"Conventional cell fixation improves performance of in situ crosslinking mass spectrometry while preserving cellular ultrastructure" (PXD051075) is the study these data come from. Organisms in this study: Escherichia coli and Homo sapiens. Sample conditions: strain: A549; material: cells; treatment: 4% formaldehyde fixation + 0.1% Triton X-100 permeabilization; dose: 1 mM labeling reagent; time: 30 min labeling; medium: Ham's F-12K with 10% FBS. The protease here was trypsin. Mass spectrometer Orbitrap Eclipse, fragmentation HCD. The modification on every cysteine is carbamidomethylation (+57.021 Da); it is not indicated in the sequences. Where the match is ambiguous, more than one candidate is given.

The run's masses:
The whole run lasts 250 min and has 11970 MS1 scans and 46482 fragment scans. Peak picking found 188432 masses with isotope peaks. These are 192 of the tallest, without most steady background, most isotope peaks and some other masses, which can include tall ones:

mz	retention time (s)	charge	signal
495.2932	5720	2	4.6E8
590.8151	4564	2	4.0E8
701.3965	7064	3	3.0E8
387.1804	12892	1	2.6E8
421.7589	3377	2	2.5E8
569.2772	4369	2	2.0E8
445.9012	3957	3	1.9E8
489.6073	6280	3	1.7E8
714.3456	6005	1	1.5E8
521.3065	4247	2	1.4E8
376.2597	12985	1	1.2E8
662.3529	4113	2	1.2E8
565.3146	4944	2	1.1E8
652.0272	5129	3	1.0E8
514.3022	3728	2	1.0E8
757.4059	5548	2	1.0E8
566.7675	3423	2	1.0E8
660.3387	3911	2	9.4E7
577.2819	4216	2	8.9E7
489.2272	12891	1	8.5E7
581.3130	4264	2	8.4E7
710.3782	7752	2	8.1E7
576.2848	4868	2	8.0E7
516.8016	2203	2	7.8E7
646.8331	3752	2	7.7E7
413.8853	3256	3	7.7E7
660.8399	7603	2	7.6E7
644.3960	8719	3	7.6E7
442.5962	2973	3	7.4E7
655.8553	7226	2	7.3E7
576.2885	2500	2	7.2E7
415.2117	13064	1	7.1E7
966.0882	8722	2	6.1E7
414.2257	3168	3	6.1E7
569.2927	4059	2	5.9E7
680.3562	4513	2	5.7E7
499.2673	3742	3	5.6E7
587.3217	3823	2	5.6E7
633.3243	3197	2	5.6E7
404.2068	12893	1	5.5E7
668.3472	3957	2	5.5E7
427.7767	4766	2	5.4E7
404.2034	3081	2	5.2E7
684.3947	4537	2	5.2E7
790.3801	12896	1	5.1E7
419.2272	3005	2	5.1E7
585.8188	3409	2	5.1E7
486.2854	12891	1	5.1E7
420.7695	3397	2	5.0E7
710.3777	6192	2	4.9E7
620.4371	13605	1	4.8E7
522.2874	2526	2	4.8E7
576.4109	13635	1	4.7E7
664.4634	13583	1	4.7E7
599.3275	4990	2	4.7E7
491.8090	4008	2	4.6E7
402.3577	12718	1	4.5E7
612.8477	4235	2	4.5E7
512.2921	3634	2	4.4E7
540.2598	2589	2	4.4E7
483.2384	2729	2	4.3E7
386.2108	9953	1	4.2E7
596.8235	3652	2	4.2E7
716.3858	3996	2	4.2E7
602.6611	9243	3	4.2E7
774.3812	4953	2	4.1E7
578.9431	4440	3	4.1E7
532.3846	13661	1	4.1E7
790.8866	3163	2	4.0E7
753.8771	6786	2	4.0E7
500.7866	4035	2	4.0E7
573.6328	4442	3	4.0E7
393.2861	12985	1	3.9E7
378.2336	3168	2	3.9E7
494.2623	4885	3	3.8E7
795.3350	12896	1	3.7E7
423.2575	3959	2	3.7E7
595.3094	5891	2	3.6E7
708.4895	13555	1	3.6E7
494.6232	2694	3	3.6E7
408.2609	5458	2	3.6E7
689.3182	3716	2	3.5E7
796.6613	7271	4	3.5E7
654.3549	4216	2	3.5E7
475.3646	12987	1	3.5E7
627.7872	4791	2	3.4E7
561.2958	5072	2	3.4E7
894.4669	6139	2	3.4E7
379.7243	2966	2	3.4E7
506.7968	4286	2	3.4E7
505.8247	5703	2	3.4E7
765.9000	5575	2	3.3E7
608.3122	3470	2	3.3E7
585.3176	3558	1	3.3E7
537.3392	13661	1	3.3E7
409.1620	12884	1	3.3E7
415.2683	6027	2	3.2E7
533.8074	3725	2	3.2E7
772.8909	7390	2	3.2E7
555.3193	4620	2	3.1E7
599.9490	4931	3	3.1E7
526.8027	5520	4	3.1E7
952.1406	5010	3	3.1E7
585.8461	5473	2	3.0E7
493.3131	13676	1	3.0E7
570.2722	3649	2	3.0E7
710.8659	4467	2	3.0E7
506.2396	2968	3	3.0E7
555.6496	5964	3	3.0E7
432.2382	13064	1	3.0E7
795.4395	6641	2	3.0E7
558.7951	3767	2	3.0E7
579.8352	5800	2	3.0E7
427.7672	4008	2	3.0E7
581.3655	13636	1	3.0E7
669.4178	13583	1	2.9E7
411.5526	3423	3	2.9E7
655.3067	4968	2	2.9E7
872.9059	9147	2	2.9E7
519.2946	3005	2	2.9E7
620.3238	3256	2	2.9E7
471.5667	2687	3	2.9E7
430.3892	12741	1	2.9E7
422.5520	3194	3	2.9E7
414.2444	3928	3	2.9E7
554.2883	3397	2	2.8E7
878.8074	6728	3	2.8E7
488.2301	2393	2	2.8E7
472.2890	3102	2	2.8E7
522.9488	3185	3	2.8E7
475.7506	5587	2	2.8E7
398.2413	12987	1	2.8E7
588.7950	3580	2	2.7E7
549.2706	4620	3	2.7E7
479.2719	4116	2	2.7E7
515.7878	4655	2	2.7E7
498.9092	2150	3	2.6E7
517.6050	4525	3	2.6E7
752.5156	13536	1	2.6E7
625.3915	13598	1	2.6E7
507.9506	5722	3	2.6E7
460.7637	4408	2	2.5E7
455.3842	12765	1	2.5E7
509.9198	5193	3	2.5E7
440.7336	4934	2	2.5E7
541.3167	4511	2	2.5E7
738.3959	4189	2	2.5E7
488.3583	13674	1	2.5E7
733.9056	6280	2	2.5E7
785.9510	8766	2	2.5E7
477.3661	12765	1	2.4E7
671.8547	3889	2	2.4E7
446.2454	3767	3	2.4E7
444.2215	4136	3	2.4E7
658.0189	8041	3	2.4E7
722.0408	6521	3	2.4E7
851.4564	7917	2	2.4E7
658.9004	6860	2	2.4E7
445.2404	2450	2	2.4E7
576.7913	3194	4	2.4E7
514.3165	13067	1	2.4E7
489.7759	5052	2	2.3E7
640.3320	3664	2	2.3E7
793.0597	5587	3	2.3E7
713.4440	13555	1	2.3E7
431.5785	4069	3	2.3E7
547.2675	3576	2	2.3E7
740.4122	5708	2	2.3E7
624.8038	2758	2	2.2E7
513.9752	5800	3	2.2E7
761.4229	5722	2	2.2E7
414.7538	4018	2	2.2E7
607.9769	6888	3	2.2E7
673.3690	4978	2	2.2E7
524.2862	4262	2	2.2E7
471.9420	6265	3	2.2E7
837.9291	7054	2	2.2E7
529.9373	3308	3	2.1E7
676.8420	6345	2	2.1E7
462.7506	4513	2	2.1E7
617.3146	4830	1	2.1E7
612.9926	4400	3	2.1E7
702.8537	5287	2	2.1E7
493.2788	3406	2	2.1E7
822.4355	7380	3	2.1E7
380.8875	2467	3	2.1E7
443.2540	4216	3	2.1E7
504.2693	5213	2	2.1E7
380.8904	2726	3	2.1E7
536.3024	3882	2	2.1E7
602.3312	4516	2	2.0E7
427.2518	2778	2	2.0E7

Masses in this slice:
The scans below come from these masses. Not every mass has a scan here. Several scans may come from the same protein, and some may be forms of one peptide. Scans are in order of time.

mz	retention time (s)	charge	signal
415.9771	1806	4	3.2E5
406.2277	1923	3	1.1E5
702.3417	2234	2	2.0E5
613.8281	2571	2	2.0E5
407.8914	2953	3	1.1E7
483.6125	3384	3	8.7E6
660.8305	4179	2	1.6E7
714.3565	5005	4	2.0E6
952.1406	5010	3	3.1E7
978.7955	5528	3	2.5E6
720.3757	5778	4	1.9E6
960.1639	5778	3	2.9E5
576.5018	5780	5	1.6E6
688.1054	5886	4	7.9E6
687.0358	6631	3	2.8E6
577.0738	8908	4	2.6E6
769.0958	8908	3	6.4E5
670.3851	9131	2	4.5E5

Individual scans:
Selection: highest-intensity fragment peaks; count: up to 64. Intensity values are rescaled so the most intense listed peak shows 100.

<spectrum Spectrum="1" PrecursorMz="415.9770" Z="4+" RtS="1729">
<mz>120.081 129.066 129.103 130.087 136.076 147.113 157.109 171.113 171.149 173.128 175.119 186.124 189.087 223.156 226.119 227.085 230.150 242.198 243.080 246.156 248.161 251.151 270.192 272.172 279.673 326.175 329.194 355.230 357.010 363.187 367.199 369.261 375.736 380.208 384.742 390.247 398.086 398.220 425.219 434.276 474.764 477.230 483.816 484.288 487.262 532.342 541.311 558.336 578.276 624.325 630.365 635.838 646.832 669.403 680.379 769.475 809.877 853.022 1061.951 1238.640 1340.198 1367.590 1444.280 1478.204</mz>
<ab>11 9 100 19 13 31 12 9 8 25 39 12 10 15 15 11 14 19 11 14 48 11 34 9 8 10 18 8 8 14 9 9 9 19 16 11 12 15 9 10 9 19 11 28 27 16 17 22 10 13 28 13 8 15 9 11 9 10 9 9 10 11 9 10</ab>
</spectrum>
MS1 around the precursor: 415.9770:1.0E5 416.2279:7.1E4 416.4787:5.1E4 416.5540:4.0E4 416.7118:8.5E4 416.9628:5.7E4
Proposed peptides: {"RIVDGKVVSETNDTK": 0.99}
Ions assigned:
129.103,y1-18
248.161,y2
270.192,b2
147.113,y1
484.288,b4
477.230,y4
130.087,y1-17
242.198,a2
541.311,b5
384.742,b7^2
669.403,b6
363.187,y3
230.150,y2-18
578.276,y5
434.276,b8^2
369.261,b3
375.736,b7-18^2

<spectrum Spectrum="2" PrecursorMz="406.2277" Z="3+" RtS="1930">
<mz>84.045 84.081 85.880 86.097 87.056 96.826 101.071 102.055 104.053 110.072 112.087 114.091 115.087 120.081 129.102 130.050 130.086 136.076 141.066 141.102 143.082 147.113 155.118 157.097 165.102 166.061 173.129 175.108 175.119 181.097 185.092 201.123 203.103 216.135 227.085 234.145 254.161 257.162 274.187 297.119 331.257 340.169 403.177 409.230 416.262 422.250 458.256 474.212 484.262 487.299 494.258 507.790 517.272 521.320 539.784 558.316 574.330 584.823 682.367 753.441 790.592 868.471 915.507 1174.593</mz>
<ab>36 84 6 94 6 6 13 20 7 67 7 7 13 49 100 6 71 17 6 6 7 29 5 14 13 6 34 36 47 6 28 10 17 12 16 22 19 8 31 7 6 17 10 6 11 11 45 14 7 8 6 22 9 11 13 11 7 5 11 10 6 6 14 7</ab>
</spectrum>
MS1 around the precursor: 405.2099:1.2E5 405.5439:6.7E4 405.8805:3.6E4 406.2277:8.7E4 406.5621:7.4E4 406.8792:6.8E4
Proposed peptides: {"TTVPRPAPYSK": 0.99}
Ions assigned:
129.102,y1-18
84.081,imm K-17
130.086,y1-17
458.256,y8^2
175.108,a2
147.113,y1
185.092,b2-18
234.145,y2
507.790,y9^2
136.076,imm Y
203.103,b2
915.507,y8
216.135,y2-18
558.316,y10^2
682.367,int(PRPAPY)
422.250,int(PRPA)
112.087,imm R-17
494.258,y4

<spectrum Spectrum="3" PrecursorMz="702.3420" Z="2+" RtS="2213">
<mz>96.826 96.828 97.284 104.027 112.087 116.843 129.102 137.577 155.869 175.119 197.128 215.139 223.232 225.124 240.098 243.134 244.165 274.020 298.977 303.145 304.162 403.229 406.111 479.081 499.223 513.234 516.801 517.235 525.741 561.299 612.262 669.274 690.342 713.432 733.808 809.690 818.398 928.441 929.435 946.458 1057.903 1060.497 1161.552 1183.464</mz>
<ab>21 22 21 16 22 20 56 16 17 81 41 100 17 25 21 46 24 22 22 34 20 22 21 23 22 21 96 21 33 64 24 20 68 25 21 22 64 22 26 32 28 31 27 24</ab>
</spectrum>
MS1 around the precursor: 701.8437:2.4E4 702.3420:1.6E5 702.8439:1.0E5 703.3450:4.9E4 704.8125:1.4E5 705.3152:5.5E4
Proposed peptides: {"ELTNQQEASVER": 0.99}
Ions assigned:
215.139,a2
175.119,y1
690.342,y6
561.299,y5
818.398,y7
243.134,b2
946.458,y8
1060.497,y9
1161.552,y10
929.435,y8-17
225.124,b2-18
928.441,y8-18
403.229,y3
112.087,imm R-17
304.162,y2

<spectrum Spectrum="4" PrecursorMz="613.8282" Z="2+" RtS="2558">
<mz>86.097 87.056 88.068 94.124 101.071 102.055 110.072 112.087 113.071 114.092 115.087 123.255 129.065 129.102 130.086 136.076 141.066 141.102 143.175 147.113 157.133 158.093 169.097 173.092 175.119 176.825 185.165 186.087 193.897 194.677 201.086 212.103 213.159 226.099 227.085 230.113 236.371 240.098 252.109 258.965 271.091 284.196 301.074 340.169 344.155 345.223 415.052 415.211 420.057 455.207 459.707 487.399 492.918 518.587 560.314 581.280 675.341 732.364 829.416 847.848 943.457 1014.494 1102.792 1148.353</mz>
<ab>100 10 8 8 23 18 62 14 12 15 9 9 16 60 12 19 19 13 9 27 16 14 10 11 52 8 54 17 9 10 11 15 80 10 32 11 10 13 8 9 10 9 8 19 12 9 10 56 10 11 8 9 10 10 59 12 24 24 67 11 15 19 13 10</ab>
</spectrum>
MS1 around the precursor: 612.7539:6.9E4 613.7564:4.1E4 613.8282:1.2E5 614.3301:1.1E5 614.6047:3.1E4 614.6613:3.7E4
Proposed peptides: {"VLANPGN[Deamidated]SQVAR": 0.99}
Ions assigned:
86.097,imm L/I
213.159,b2
829.416,y8
560.314,y5
415.211,y8^2
185.165,a2
175.119,y1
675.341,y6
732.364,y7
101.071,imm Q
1014.494,y10
186.087,int(AN)
943.457,y9
212.103,int(NP)
112.087,imm R-17
158.093,y1-17
87.056,imm N
345.223,y3
284.196,b3

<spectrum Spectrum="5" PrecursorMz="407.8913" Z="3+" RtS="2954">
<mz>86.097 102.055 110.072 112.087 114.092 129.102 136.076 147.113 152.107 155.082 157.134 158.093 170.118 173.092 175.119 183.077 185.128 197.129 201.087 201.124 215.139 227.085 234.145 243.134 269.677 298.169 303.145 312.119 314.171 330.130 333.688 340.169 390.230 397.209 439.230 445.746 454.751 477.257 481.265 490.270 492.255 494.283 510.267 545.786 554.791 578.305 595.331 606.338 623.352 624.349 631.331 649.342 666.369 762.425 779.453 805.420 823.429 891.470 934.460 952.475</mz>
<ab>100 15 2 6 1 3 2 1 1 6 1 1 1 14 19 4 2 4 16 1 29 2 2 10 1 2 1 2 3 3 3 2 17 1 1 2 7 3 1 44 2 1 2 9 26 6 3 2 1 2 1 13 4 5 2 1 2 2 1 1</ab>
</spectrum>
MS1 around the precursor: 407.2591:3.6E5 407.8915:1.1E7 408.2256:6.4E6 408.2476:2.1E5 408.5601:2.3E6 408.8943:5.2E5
Proposed peptides: {"LEAEIATYRR": 0.99}
Ions assigned:
86.097,imm L/I
490.270,y8^2
215.139,a2
554.791,y9^2
175.119,y1
390.230,y6^2
201.087,int(EA)
102.055,imm E
173.092,int(AT)
649.342,y5-17
243.134,b2
545.786,y9-18^2
454.751,y7^2
578.305,y4-17
155.082,int(AT-18)
112.087,imm R-17
762.425,y6-17
183.077,int(EA-18)
666.369,y5
333.688,y5^2
330.130,int(EAE)
314.171,b3
595.331,y4
477.257,y3-17
445.746,y7-18^2
136.076,imm Y
298.169,y4^2
312.119,int(EAE-18)
891.470,y7-17
185.128,int(IA)
492.255,int(ATYR)
779.453,y6
481.265,y8-18^2
494.283,y3
158.093,y1-17
157.134,int(IA-28)

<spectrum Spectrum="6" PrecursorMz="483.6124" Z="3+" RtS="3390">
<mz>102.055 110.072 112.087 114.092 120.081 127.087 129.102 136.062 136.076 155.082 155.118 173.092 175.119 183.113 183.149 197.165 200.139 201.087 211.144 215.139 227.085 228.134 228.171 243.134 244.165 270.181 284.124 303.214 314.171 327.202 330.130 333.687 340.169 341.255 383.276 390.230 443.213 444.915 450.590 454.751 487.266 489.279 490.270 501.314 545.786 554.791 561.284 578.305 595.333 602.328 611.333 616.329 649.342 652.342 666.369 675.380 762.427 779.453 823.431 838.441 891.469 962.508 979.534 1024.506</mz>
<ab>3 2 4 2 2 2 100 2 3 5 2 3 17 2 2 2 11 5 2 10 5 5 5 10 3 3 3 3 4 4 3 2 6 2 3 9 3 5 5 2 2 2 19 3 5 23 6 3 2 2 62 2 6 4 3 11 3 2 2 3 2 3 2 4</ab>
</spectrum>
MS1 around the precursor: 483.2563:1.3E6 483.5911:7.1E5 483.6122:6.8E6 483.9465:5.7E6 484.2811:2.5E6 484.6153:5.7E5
Relative to scan 5, the neutral mass is about 227.16 Da heavier. The peaks in common include that scan's y4, y5, y5^2, y6, y6^2, y7^2, y8^2 and y9^2.
Proposed peptides: {"VKLEAEIATYRR": 0.99}
Ions assigned:
611.333,y10^2
554.791,y9^2
490.270,y8^2
175.119,y1
675.380,y11^2
243.134,int(LE)
215.139,int(LE-28)
390.230,y6^2
649.342,y5-17
450.590,y11^3
201.087,int(EA)
545.786,y9-18^2
228.171,b2
155.082,int(AT-18)
314.171,int(LEA)
112.087,imm R-17
666.369,y5
136.076,imm Y
102.055,imm E
443.213,int(LEAE)
762.427,y6-17
962.508,y8-17
578.305,y4-17
330.130,int(EAE)
173.092,int(AT)
454.751,y7^2
341.255,b3
891.469,y7-17
595.333,y4
602.328,y10-18^2
779.453,y6
211.144,b2-17
979.534,y8
333.687,y5^2

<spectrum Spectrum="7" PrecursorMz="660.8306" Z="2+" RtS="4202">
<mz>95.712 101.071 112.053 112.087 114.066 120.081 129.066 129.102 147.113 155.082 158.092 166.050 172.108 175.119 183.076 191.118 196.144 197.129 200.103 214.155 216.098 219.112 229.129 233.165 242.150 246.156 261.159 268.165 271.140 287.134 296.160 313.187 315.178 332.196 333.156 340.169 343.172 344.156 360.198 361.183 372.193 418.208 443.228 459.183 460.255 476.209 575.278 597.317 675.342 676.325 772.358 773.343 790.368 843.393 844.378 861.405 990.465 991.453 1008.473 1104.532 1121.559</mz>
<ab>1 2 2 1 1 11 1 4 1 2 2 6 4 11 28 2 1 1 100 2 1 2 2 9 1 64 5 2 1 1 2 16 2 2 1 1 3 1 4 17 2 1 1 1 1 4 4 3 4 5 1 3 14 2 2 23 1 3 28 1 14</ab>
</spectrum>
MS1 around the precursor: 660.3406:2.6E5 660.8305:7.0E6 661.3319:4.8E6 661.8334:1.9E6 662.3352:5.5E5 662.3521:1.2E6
Proposed peptides: {"AQIFANTVDN[Deamidated]AR": 0.99}
Ions assigned:
200.103,b2
246.156,y2
183.076,b2-17
1008.473,y9
861.405,y8
361.183,y3
313.187,b3
1121.559,y10
790.368,y7
175.119,y1
120.081,imm F
233.165,int(IF-28)
676.325,y6
261.159,int(IF)
172.108,a2
575.278,y5
476.209,y4
773.343,y7-17
343.172,y3-18
991.453,y9-17
844.378,y8-17
219.112,int(FA)
229.129,y2-17
101.071,imm Q
158.092,y1-17
296.160,b3-17
332.196,int(IFA)
191.118,int(FA-28)
843.393,y8-18
214.155,int(QI-28)
990.465,y9-18
344.156,y3-17
216.098,int(NT)
459.183,y4-17
460.255,b4
772.358,y7-18
112.087,imm R-17
443.228,b4-17
333.156,int(FAN)
287.134,int(ANT)
1104.532,y10-17
242.150,int(QI)

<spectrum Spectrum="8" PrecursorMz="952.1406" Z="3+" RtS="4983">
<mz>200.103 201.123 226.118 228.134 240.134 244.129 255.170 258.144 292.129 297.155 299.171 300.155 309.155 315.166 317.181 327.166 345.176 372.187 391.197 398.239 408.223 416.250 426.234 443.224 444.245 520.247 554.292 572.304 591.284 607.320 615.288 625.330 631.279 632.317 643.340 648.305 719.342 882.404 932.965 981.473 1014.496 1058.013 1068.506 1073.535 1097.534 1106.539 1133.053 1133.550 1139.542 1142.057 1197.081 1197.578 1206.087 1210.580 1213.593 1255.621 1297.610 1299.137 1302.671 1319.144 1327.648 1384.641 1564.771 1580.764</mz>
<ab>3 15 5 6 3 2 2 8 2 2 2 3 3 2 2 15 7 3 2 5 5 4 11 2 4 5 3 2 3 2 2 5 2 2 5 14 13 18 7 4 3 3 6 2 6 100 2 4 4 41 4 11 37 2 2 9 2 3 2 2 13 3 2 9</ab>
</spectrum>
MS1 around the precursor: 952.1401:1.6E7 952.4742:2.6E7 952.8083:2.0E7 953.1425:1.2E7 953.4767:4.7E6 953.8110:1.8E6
Proposed peptides: {"SLGSVQAPSYGARPVSSAASVYAGAGGSGSR": 0.99}
Ions assigned:
1106.539,y24^2
1142.057,y25^2
1206.087,y26^2
882.404,y10
201.123,b2
327.166,b4-18
648.305,y8
719.342,y9
1327.648,y29^2
426.234,b5-18
1197.578,y26-17^2
1580.764,y18
1255.621,y27^2
258.144,b3
345.176,b4
932.965,y21^2
1068.506,y12
228.134,int(VQ)
1097.534,y24-18^2
226.118,int(GSV-18)
520.247,y6
643.340,b7
625.330,b7-18
1197.081,y26-18^2
1139.542,y13
444.245,b5
416.250,a5
981.473,y11
1133.550,y25-17^2
1058.013,y23^2
554.292,b6-18
240.134,b3-18
1384.641,y16
1299.137,y28^2
1014.496,y22^2
200.103,int(QA)
591.284,y7
372.187,int(GSVQ)
632.317,int(PSYGAR)
315.166,int(SVQ)
299.171,int(VQA)
1133.053,y25-18^2
631.279,y8-17
1297.610,y15
317.181,a4
244.129,int(GSV)
1210.580,y14
297.155,int(QAP)
572.304,b6
292.129,int(YGA)
391.197,int(VYAG)
1319.144,y29-17^2

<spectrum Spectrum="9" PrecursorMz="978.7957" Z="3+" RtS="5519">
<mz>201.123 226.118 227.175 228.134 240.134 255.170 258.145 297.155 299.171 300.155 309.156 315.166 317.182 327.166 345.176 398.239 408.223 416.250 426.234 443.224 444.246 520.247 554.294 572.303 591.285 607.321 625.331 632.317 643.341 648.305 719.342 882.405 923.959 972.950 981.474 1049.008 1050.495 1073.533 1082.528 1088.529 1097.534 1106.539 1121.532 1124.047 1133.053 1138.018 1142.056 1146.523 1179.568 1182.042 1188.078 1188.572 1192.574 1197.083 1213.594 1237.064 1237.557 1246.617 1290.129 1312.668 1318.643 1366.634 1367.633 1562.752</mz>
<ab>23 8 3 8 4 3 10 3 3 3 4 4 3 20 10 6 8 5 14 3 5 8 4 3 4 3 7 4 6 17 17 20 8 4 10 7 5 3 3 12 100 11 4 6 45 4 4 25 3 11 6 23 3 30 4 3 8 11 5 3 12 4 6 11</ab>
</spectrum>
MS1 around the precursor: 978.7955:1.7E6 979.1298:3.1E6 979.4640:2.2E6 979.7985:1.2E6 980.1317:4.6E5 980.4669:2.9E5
Relative to scan 8, this peptide measures about 79.97 Da heavier. Recurring here: scan 8's b6, b7, y6, y7, y8, y9, y10 and y11. Moved by the same mass, divided by the ion's charge: scan 8's y21^2 to 972.950, y24^2 to 1146.523, y25^2 to 1182.042, y29^2 to 1367.633.
Proposed peptides: {"SLGSVQAPSYGARPVSSAAS[Phospho]VYAGAGGSGSR": 0.98}
Ions assigned:
1097.534,y24-98^2
1133.053,y25-98^2
1197.083,y26-98^2
1146.523,y24^2
201.123,b2
327.166,b4-18
882.405,y10
648.305,y8
719.342,y9
426.234,b5-18
1318.643,y29-98^2
1246.617,y27-98^2
1562.752,y18-98
1182.042,y25^2
345.176,b4
981.474,y11
258.145,b3
228.134,int(VQ)
520.247,y6
1237.557,y26-17^2
923.959,y21-98^2
625.331,b7-18
1049.008,y23-98^2
643.341,b7
1367.633,y29^2
416.250,a5
1290.129,y28-98^2
444.246,b5
1050.495,y12-98
315.166,int(SVQ)
240.134,b3-18
1121.532,y13-98
591.285,y7
632.317,int(PSYGAR)
972.950,y21^2
1366.634,y16-98
1138.018,y24-17^2
554.294,b6-18
297.155,int(QAP)
572.303,b6
317.182,a4
299.171,int(VQA)
1192.574,y14-98
1237.064,y26-18^2

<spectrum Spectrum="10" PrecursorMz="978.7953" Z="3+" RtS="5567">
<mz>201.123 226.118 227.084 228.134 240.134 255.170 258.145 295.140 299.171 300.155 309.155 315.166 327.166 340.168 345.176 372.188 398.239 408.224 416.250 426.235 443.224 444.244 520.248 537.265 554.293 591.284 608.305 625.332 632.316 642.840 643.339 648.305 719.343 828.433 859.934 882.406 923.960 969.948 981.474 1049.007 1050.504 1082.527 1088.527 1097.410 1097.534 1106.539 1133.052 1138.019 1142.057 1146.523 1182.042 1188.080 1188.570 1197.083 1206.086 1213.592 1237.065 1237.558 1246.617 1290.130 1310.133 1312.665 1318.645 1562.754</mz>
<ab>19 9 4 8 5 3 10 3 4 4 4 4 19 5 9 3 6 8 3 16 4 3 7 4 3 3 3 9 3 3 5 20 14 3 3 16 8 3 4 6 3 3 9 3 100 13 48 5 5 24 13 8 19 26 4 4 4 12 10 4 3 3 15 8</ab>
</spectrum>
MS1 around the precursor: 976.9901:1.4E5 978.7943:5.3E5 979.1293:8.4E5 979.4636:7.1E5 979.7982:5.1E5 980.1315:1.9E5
Same precursor as scan 9. Shared peaks include that scan's y6, y7, y8, y9, y10, y11, y24^2 and y25^2.
Proposed peptides: {"SLGSVQAPSYGARPVSSAAS[Phospho]VYAGAGGSGSR": 0.65, "SLGSVQAPSYGARPVSS[Phospho]AASVYAGAGGSGSR": 0.15, "SLGSVQAPSYGARPVS[Phospho]SAASVYAGAGGSGSR": 0.10}
The site of the modification is ambiguous.
Ions assigned for the first candidate:
1097.534,y24-98^2
1133.052,y25-98^2
1197.083,y26-98^2
1146.523,y24^2
648.305,y8
201.123,b2
327.166,b4-18
426.235,b5-18
882.406,y10
1318.645,y29-98^2
719.343,y9
1182.042,y25^2
1237.558,y26-17^2
258.145,b3
1246.617,y27-98^2
625.332,b7-18
345.176,b4
923.960,y21-98^2
228.134,int(VQ)
1562.754,y18-98
520.248,y6
1049.007,y23-98^2
643.339,b7
1138.019,y24-17^2
240.134,b3-18
981.474,y11
315.166,int(SVQ)
299.171,int(VQA)
1290.130,y28-98^2
1237.065,y26-18^2
632.316,int(PSYGAR)
416.250,a5
554.293,b6-18
1050.504,y12-98
591.284,y7
859.934,y19-98^2
444.244,b5
372.188,int(GSVQ)

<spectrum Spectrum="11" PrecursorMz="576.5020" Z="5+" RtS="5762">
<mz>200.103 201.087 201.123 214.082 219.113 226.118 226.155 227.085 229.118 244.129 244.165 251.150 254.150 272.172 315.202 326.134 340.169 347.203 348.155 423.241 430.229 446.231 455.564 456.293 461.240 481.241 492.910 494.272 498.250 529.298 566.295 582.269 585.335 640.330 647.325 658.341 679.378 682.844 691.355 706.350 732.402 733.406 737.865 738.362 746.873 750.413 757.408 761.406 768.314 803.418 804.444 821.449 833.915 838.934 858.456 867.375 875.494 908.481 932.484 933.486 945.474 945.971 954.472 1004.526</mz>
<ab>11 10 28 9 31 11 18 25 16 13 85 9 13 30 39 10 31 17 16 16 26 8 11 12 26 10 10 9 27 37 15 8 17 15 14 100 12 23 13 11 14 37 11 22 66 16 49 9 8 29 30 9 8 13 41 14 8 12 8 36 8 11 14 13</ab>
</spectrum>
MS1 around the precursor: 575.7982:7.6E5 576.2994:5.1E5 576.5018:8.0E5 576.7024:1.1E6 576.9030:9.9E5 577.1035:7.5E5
Proposed peptides: {"KN[Deamidated]HEEEVKGLQAQIASSGLTVEVDAPK": 0.90}
Ions assigned:
658.341,y6
244.165,y2
746.873,b13^2
757.408,y7
858.456,y8
315.202,y3
529.298,y5
803.418,b14^2
201.123,int(TV)
430.229,y4
682.844,b12^2
738.362,b13-17^2
226.155,y2-18
229.118,int(EV)
640.330,y6-18
867.375,b7
647.325,b11^2
954.472,b18^2
838.934,b15^2
244.129,b2
200.103,int(QA)
226.118,b2-18
455.564,b12^3
945.971,b18-17^2
737.865,b13-18^2
945.474,b18-18^2
768.314,b6

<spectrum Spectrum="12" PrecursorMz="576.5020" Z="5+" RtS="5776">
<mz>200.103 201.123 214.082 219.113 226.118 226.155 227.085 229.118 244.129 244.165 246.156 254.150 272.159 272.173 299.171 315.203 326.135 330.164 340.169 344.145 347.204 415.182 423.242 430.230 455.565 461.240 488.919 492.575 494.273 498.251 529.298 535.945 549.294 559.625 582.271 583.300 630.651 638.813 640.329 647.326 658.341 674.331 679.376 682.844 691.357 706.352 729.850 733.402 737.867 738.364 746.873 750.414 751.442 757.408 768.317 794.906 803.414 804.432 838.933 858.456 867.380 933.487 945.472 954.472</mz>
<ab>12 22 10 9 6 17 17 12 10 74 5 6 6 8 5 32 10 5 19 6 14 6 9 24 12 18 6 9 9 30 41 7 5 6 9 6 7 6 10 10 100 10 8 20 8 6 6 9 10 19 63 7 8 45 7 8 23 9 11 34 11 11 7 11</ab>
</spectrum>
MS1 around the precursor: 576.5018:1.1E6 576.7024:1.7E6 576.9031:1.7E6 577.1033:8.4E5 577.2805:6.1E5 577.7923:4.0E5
The same precursor as scan 11 and at about the same time. Recurring here: scan 11's b18^2, y2, y3, y4, y5, y6, y7 and y8.
Proposed peptides: {"KN[Deamidated]HEEEVKGLQAQIASSGLTVEVDAPK": 0.90}
Ions assigned:
658.341,y6
244.165,y2
746.873,b13^2
757.408,y7
529.298,y5
858.456,y8
315.203,y3
430.230,y4
803.414,b14^2
201.123,int(TV)
682.844,b12^2
738.364,b13-17^2
226.155,y2-18
200.103,int(QA)
455.565,b12^3
229.118,int(EV)
954.472,b18^2
867.380,b7
838.933,b15^2
647.326,b11^2
640.329,y6-18
326.135,int(EVD-18)
737.867,b13-18^2
244.129,b2
674.331,b12-17^2
794.906,b14-17^2
535.945,b14^3
945.472,b18-18^2
768.317,b6
344.145,int(EVD)
254.150,int(IAS-18)
226.118,b2-18
559.625,b15^3
272.159,int(IAS)
638.813,b11-17^2
415.182,int(EVDA)
583.300,b10^2
299.171,int(GLQ)
330.164,int(TVE)
549.294,y11-18^2

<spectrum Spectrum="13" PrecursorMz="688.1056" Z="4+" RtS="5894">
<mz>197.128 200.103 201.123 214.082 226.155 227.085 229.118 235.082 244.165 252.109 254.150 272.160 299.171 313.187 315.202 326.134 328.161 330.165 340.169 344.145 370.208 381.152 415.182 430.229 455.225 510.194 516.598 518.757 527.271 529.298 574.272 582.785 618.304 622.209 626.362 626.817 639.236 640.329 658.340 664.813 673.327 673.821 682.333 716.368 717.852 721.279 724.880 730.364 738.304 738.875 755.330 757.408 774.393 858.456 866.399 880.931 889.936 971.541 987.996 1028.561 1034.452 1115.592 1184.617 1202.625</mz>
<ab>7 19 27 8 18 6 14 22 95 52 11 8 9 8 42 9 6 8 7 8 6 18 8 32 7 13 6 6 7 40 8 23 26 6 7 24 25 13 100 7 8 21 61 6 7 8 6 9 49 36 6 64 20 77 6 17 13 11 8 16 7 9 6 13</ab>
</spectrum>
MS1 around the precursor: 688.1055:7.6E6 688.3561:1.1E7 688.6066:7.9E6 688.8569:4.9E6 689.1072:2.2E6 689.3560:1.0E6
Against scan 11, this peptide measures about 129.08 Da lighter. Shared peaks include that scan's y2, y3, y4, y5, y6, y7 and y8. Moved by the same mass, divided by the ion's charge: that scan's b6 to 639.236 (b5 here), b7 to 738.304 (b6 here), b11^2 to 582.785 (b10^2 here), b12^2 to 618.304 (b11^2 here), b13^2 to 682.333 (b12^2 here).
Proposed peptides: {"NHEEEVKGLQAQIASSGLTVEVDAPK": 0.99}
Ions assigned:
658.340,y6
244.165,y2
858.456,y8
757.408,y7
682.333,b12^2
252.109,b2
738.304,b6
315.202,y3
529.298,y5
738.875,b13^2
430.229,y4
201.123,int(TV)
618.304,b11^2
639.236,b5
582.785,b10^2
235.082,b2-17
673.821,b12-17^2
774.393,b14^2
200.103,int(QA)
381.152,b3
226.155,y2-18
880.931,b17-18^2
1028.561,y10
229.118,int(EV)
1202.625,y12
510.194,b4
640.329,y6-18
889.936,b17^2
254.150,int(IAS-18)
971.541,y9
1115.592,y11
299.171,int(GLQ)
730.364,b13-17^2
326.134,int(EVD-18)
987.996,b19-18^2
415.182,int(EVDA)
574.272,b10-17^2
673.327,b12-18^2
344.145,int(EVD)
330.165,int(TVE)
272.160,int(IAS)
721.279,b6-17
313.187,int(LQA)
455.225,b12^3
866.399,b7
1184.617,y12-18
370.208,int(GLQA)
328.161,int(QAQ)
622.209,b5-17
518.757,b9^2
516.598,b14^3

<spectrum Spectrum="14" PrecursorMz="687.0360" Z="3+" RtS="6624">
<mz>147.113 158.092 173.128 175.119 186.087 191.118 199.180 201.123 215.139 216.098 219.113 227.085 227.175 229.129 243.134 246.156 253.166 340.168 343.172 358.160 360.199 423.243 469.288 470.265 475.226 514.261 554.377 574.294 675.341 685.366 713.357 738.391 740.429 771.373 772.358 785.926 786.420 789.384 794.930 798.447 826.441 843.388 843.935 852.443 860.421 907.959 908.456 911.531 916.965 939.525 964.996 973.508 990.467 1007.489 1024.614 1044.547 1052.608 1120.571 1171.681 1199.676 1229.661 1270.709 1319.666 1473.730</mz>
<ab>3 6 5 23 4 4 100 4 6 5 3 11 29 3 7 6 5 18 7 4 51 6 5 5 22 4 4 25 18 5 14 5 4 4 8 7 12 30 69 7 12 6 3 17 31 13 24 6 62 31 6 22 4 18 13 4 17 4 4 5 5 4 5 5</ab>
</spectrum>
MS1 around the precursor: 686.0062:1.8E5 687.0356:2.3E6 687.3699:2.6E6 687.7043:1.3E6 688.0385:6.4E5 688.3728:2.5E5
Proposed peptides: {"IIEDLRAQIFANTVDNAR": 0.99}
Ions assigned:
199.180,a2
794.930,y14^2
916.965,y16^2
360.199,y3
939.525,b8
860.421,y8
789.384,y7
227.175,b2
574.294,y5
908.456,y16-17^2
175.119,y1
973.508,y17^2
475.226,y4
675.341,y6
1007.489,y9
1052.608,b9
852.443,y15^2
907.959,y16-18^2
1024.614,a9
786.420,y14-17^2
772.358,y7-17
785.926,y14-18^2
343.172,y3-17
243.134,int(IE)
246.156,y2
215.139,int(IE-28)
843.388,y8-17
964.996,y17-17^2
158.092,y1-17
911.531,a8
216.098,int(NT)
1319.666,y12
469.288,int(LRAQ)
1199.676,b10
470.265,b8^2
738.391,y13^2
173.128,int(TV-28)
186.087,int(AN)
514.261,int(EDLR)
1270.709,b11
201.123,int(TV)
1120.571,y10
191.118,int(FA-28)
1171.681,a10
990.467,y9-17
740.429,b6
358.160,int(IED)
771.373,y7-18
229.129,y2-17
843.935,y15-17^2
219.113,int(FA)

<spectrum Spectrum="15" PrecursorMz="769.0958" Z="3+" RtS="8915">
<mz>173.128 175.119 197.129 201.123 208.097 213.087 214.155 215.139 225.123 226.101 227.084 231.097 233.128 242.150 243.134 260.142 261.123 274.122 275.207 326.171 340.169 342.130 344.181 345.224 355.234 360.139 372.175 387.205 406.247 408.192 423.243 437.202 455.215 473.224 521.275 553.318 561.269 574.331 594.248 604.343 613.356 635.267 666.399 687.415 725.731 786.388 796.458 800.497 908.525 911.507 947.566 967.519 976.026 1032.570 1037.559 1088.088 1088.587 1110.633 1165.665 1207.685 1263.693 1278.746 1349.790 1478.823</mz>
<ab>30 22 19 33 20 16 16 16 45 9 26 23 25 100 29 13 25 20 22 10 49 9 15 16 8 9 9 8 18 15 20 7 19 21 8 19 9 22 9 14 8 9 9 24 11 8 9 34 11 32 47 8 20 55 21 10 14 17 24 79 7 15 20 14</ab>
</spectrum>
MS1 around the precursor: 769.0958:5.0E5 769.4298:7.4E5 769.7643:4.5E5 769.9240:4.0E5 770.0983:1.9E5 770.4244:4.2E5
Proposed peptides: {"LQLETEIEALKEELLFMKK": 0.99}
Ions assigned:
242.150,b2
1032.570,y17^2
225.123,b2-17
911.507,y15^2
1165.665,y9
574.331,y9-18^2
275.207,y2
473.224,int(LETE)
976.026,y16^2
1349.790,y11
553.318,y4
406.247,y3
214.155,a2
344.181,int(LET)
1278.746,y10
1088.587,y18-17^2+i
1478.823,y12
908.525,y7
1088.088,y18-17^2
326.171,int(LET-18)
360.139,int(ETE)
372.175,int(EIE)
342.130,int(ETE-18)
666.399,y5
796.458,y13^2
967.519,y16-17^2
355.234,b3

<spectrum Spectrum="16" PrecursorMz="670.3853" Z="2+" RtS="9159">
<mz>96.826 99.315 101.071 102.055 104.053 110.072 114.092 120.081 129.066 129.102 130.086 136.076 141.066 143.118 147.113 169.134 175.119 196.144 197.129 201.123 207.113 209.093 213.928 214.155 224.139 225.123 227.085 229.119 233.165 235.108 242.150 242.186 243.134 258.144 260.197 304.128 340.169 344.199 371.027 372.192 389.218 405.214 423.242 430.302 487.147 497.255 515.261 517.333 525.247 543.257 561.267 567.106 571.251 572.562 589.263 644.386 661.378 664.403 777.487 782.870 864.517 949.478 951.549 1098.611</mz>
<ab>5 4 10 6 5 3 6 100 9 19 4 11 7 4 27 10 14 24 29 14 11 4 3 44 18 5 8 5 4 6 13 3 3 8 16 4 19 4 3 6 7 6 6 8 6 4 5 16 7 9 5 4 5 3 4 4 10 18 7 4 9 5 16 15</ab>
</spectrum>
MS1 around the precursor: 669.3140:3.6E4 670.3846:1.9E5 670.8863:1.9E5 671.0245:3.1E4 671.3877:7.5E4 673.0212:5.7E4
Proposed peptides: {"QLFSSLFSGILK": 0.99}
Ions assigned:
120.081,imm F
214.155,a2
147.113,y1
129.102,y1-18
664.403,y6
224.139,b2-18
260.197,y2
951.549,y9
517.333,y5
1098.611,y10
201.123,int(SL)
242.150,b2
207.113,int(FS-28)
101.071,a1
661.378,precursor-18^2
864.517,y8
258.144,int(SGI)
430.302,y4
777.487,y7
389.218,b3
372.192,b3-17
405.214,int(LFSG)
235.108,int(FS)
949.478,b9-18
225.123,b2-17
130.086,y1-17
242.186,y2-18

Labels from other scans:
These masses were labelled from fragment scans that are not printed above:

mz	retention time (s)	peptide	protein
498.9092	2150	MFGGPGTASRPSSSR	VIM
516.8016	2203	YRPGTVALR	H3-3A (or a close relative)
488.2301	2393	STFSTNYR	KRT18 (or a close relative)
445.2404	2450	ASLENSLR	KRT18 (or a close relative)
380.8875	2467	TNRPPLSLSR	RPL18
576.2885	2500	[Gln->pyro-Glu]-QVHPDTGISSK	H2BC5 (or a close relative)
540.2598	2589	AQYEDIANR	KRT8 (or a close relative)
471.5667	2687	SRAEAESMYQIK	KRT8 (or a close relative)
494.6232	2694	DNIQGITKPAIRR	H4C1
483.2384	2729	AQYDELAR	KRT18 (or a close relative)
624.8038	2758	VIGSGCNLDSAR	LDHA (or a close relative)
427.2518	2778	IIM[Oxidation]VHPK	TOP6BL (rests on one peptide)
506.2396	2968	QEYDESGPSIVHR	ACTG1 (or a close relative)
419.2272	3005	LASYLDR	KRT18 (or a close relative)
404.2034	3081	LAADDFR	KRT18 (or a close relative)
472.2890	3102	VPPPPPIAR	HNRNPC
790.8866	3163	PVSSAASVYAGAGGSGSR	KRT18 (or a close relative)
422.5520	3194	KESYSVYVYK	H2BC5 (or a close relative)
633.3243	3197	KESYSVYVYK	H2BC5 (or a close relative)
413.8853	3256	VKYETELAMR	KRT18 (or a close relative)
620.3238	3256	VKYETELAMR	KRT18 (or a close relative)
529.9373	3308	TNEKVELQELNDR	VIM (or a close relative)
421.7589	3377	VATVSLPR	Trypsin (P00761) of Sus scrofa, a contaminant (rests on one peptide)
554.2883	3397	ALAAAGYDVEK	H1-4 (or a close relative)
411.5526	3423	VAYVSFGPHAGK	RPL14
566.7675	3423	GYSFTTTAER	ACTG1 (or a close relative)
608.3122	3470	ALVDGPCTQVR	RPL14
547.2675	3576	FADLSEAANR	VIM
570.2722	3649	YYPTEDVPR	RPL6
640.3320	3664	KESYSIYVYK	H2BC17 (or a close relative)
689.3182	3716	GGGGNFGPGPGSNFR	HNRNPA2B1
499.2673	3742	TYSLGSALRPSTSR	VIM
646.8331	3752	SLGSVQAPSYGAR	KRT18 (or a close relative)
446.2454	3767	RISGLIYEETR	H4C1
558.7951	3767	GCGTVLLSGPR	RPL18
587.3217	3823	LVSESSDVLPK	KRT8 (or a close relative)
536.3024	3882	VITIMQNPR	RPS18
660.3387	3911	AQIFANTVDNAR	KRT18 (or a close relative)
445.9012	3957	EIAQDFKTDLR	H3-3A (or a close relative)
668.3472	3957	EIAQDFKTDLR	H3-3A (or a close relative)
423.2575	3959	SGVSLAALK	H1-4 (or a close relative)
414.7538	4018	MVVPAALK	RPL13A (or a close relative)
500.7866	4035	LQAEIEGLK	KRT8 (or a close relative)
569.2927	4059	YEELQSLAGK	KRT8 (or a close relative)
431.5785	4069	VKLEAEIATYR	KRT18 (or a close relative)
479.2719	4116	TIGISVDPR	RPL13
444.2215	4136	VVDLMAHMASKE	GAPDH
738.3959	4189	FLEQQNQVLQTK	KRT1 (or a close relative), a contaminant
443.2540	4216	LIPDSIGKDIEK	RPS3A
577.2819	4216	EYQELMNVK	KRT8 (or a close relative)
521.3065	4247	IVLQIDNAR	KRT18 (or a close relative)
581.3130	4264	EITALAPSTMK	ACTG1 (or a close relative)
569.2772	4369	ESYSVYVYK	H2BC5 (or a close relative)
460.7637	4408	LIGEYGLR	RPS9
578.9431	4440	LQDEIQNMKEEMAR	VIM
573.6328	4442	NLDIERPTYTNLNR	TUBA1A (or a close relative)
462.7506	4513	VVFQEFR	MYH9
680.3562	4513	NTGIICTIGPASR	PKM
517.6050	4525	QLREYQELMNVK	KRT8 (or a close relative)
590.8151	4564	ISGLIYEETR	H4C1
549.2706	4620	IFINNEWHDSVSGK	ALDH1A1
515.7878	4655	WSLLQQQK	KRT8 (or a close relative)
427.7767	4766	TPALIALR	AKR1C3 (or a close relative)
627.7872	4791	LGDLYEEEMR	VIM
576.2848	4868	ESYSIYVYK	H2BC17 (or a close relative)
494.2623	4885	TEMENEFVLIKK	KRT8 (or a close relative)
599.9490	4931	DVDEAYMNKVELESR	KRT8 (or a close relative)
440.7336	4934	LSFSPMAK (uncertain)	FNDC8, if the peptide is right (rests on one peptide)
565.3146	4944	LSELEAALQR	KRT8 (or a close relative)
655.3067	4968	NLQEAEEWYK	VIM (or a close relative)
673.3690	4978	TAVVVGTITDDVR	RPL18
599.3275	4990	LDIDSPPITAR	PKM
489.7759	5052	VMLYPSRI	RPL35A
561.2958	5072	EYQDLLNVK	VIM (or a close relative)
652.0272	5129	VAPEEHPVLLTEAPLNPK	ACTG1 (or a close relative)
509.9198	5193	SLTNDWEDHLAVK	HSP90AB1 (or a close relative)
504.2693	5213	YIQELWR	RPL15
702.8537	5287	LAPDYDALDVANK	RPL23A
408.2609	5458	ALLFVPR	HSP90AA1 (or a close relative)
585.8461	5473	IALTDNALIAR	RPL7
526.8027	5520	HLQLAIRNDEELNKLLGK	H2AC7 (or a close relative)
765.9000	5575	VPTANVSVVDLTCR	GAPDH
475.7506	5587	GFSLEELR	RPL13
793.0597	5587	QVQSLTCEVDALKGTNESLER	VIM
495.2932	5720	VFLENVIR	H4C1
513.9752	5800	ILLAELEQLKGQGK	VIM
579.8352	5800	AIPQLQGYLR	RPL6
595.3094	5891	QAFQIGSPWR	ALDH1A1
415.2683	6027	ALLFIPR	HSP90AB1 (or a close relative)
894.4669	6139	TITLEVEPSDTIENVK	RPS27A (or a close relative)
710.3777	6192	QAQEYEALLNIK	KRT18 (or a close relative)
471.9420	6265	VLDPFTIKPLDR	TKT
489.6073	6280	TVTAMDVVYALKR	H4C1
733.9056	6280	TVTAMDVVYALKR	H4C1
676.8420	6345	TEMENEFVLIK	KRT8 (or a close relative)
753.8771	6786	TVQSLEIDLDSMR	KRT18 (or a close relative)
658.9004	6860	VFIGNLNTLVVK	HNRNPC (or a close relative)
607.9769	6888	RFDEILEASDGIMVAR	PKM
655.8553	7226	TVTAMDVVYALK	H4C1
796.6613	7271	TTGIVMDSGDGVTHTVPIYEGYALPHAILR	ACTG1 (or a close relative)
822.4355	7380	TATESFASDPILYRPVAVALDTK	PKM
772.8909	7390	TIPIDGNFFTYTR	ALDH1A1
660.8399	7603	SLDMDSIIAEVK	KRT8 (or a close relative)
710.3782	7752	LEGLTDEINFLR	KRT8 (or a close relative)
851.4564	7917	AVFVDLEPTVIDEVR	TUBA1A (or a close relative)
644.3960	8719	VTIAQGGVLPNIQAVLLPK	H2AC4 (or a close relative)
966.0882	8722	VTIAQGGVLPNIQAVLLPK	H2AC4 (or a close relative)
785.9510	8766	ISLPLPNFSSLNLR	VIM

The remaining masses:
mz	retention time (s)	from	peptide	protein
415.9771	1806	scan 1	RIVDGKVVSETNDTK	KRT18 (or a close relative)
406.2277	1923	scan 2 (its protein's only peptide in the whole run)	TTVPRPAPYSK	RAB3GAP1 (rests on one peptide)
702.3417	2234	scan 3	ELTNQQEASVER	DCTN1
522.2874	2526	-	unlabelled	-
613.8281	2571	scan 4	VLANPGN[Deamidated]SQVAR	KPNB1
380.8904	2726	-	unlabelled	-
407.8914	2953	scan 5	LEAEIATYRR	KRT18 (or a close relative)
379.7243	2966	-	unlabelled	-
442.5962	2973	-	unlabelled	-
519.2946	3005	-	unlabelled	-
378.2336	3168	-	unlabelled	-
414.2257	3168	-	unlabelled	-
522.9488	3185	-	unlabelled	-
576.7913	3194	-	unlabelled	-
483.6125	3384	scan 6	VKLEAEIATYRR	KRT18 (or a close relative)
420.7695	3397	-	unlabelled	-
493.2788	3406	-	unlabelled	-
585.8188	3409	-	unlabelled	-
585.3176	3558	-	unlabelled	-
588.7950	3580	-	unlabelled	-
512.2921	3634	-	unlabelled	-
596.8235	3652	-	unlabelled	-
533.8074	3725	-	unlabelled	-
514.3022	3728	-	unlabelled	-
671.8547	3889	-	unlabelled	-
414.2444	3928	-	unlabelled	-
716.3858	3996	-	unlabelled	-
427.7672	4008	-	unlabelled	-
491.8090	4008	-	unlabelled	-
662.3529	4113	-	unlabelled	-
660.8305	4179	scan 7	AQIFANTVDN[Deamidated]AR	KRT18 (or a close relative)
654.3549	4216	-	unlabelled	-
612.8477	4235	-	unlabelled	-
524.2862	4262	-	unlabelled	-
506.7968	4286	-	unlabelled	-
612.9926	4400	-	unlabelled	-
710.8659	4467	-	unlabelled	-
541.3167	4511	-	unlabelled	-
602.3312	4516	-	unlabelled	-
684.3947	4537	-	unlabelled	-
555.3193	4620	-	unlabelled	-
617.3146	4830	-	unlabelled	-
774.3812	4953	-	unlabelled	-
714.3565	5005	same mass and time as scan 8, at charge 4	SLGSVQAPSYGARPVSSAASVYAGAGGSGSR	KRT18 (or a close relative)
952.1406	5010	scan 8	SLGSVQAPSYGARPVSSAASVYAGAGGSGSR	KRT18 (or a close relative)
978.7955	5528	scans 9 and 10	SLGSVQAPSYGARPVSSAAS[Phospho]VYAGAGGSGSR	KRT18 (or a close relative)
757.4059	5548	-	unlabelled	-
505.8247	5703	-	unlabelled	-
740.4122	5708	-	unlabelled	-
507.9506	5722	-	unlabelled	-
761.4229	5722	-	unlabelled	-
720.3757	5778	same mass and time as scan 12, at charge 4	KN[Deamidated]HEEEVKGLQAQIASSGLTVEVDAPK	KRT18 (or a close relative)
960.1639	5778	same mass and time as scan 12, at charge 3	KN[Deamidated]HEEEVKGLQAQIASSGLTVEVDAPK	KRT18 (or a close relative)
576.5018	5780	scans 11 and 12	KN[Deamidated]HEEEVKGLQAQIASSGLTVEVDAPK	KRT18 (or a close relative)
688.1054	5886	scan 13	NHEEEVKGLQAQIASSGLTVEVDAPK	KRT18 (or a close relative)
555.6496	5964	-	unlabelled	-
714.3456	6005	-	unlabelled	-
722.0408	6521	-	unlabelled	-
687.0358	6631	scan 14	IIEDLRAQIFANTVDNAR	KRT18 (or a close relative)
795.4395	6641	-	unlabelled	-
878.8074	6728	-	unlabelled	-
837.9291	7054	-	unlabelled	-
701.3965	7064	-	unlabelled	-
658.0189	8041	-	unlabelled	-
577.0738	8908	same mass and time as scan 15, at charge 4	LQLETEIEALKEELLFMKK	KRT18 (or a close relative)
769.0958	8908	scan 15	LQLETEIEALKEELLFMKK	KRT18 (or a close relative)
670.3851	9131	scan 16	QLFSSLFSGILK	PRKDC
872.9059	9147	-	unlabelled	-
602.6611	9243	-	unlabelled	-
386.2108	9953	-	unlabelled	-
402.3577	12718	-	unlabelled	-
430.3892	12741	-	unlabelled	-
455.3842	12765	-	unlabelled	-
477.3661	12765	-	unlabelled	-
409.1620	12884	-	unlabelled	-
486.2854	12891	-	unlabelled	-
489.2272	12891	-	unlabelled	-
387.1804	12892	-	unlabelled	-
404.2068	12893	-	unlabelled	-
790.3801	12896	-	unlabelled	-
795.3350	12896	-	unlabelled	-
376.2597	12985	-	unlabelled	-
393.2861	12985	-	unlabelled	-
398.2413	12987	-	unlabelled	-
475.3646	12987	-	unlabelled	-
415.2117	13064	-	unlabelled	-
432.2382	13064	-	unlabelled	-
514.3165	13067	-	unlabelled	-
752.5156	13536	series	likely an ethoxylated polymer, in a series with steps of C2H4O	-
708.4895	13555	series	likely an ethoxylated polymer, in a series with steps of C2H4O	-
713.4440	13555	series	likely an ethoxylated polymer, in a series with steps of C2H4O	-
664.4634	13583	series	likely an ethoxylated polymer, in a series with steps of C2H4O	-
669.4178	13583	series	likely an ethoxylated polymer, in a series with steps of C2H4O	-
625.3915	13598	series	likely an ethoxylated polymer, in a series with steps of C2H4O	-
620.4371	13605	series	likely an ethoxylated polymer, in a series with steps of C2H4O	-
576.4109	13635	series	likely an ethoxylated polymer, in a series with steps of C2H4O	-
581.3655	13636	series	likely an ethoxylated polymer, in a series with steps of C2H4O	-
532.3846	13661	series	likely an ethoxylated polymer, in a series with steps of C2H4O	-
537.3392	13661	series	likely an ethoxylated polymer, in a series with steps of C2H4O	-
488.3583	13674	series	likely an ethoxylated polymer, in a series with steps of C2H4O	-
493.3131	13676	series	likely an ethoxylated polymer, in a series with steps of C2H4O	-

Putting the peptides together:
- Scans 1, 5, 6, 7, 8, 9, 10, 11, 12, 13, 14 and 15: 9 peptides of Keratin, type I cytoskeletal 18 (KRT18, P05783). These scans cover residues 15-45, 132-149, 197-241, 371-382 and 412-426 of its 430 residues.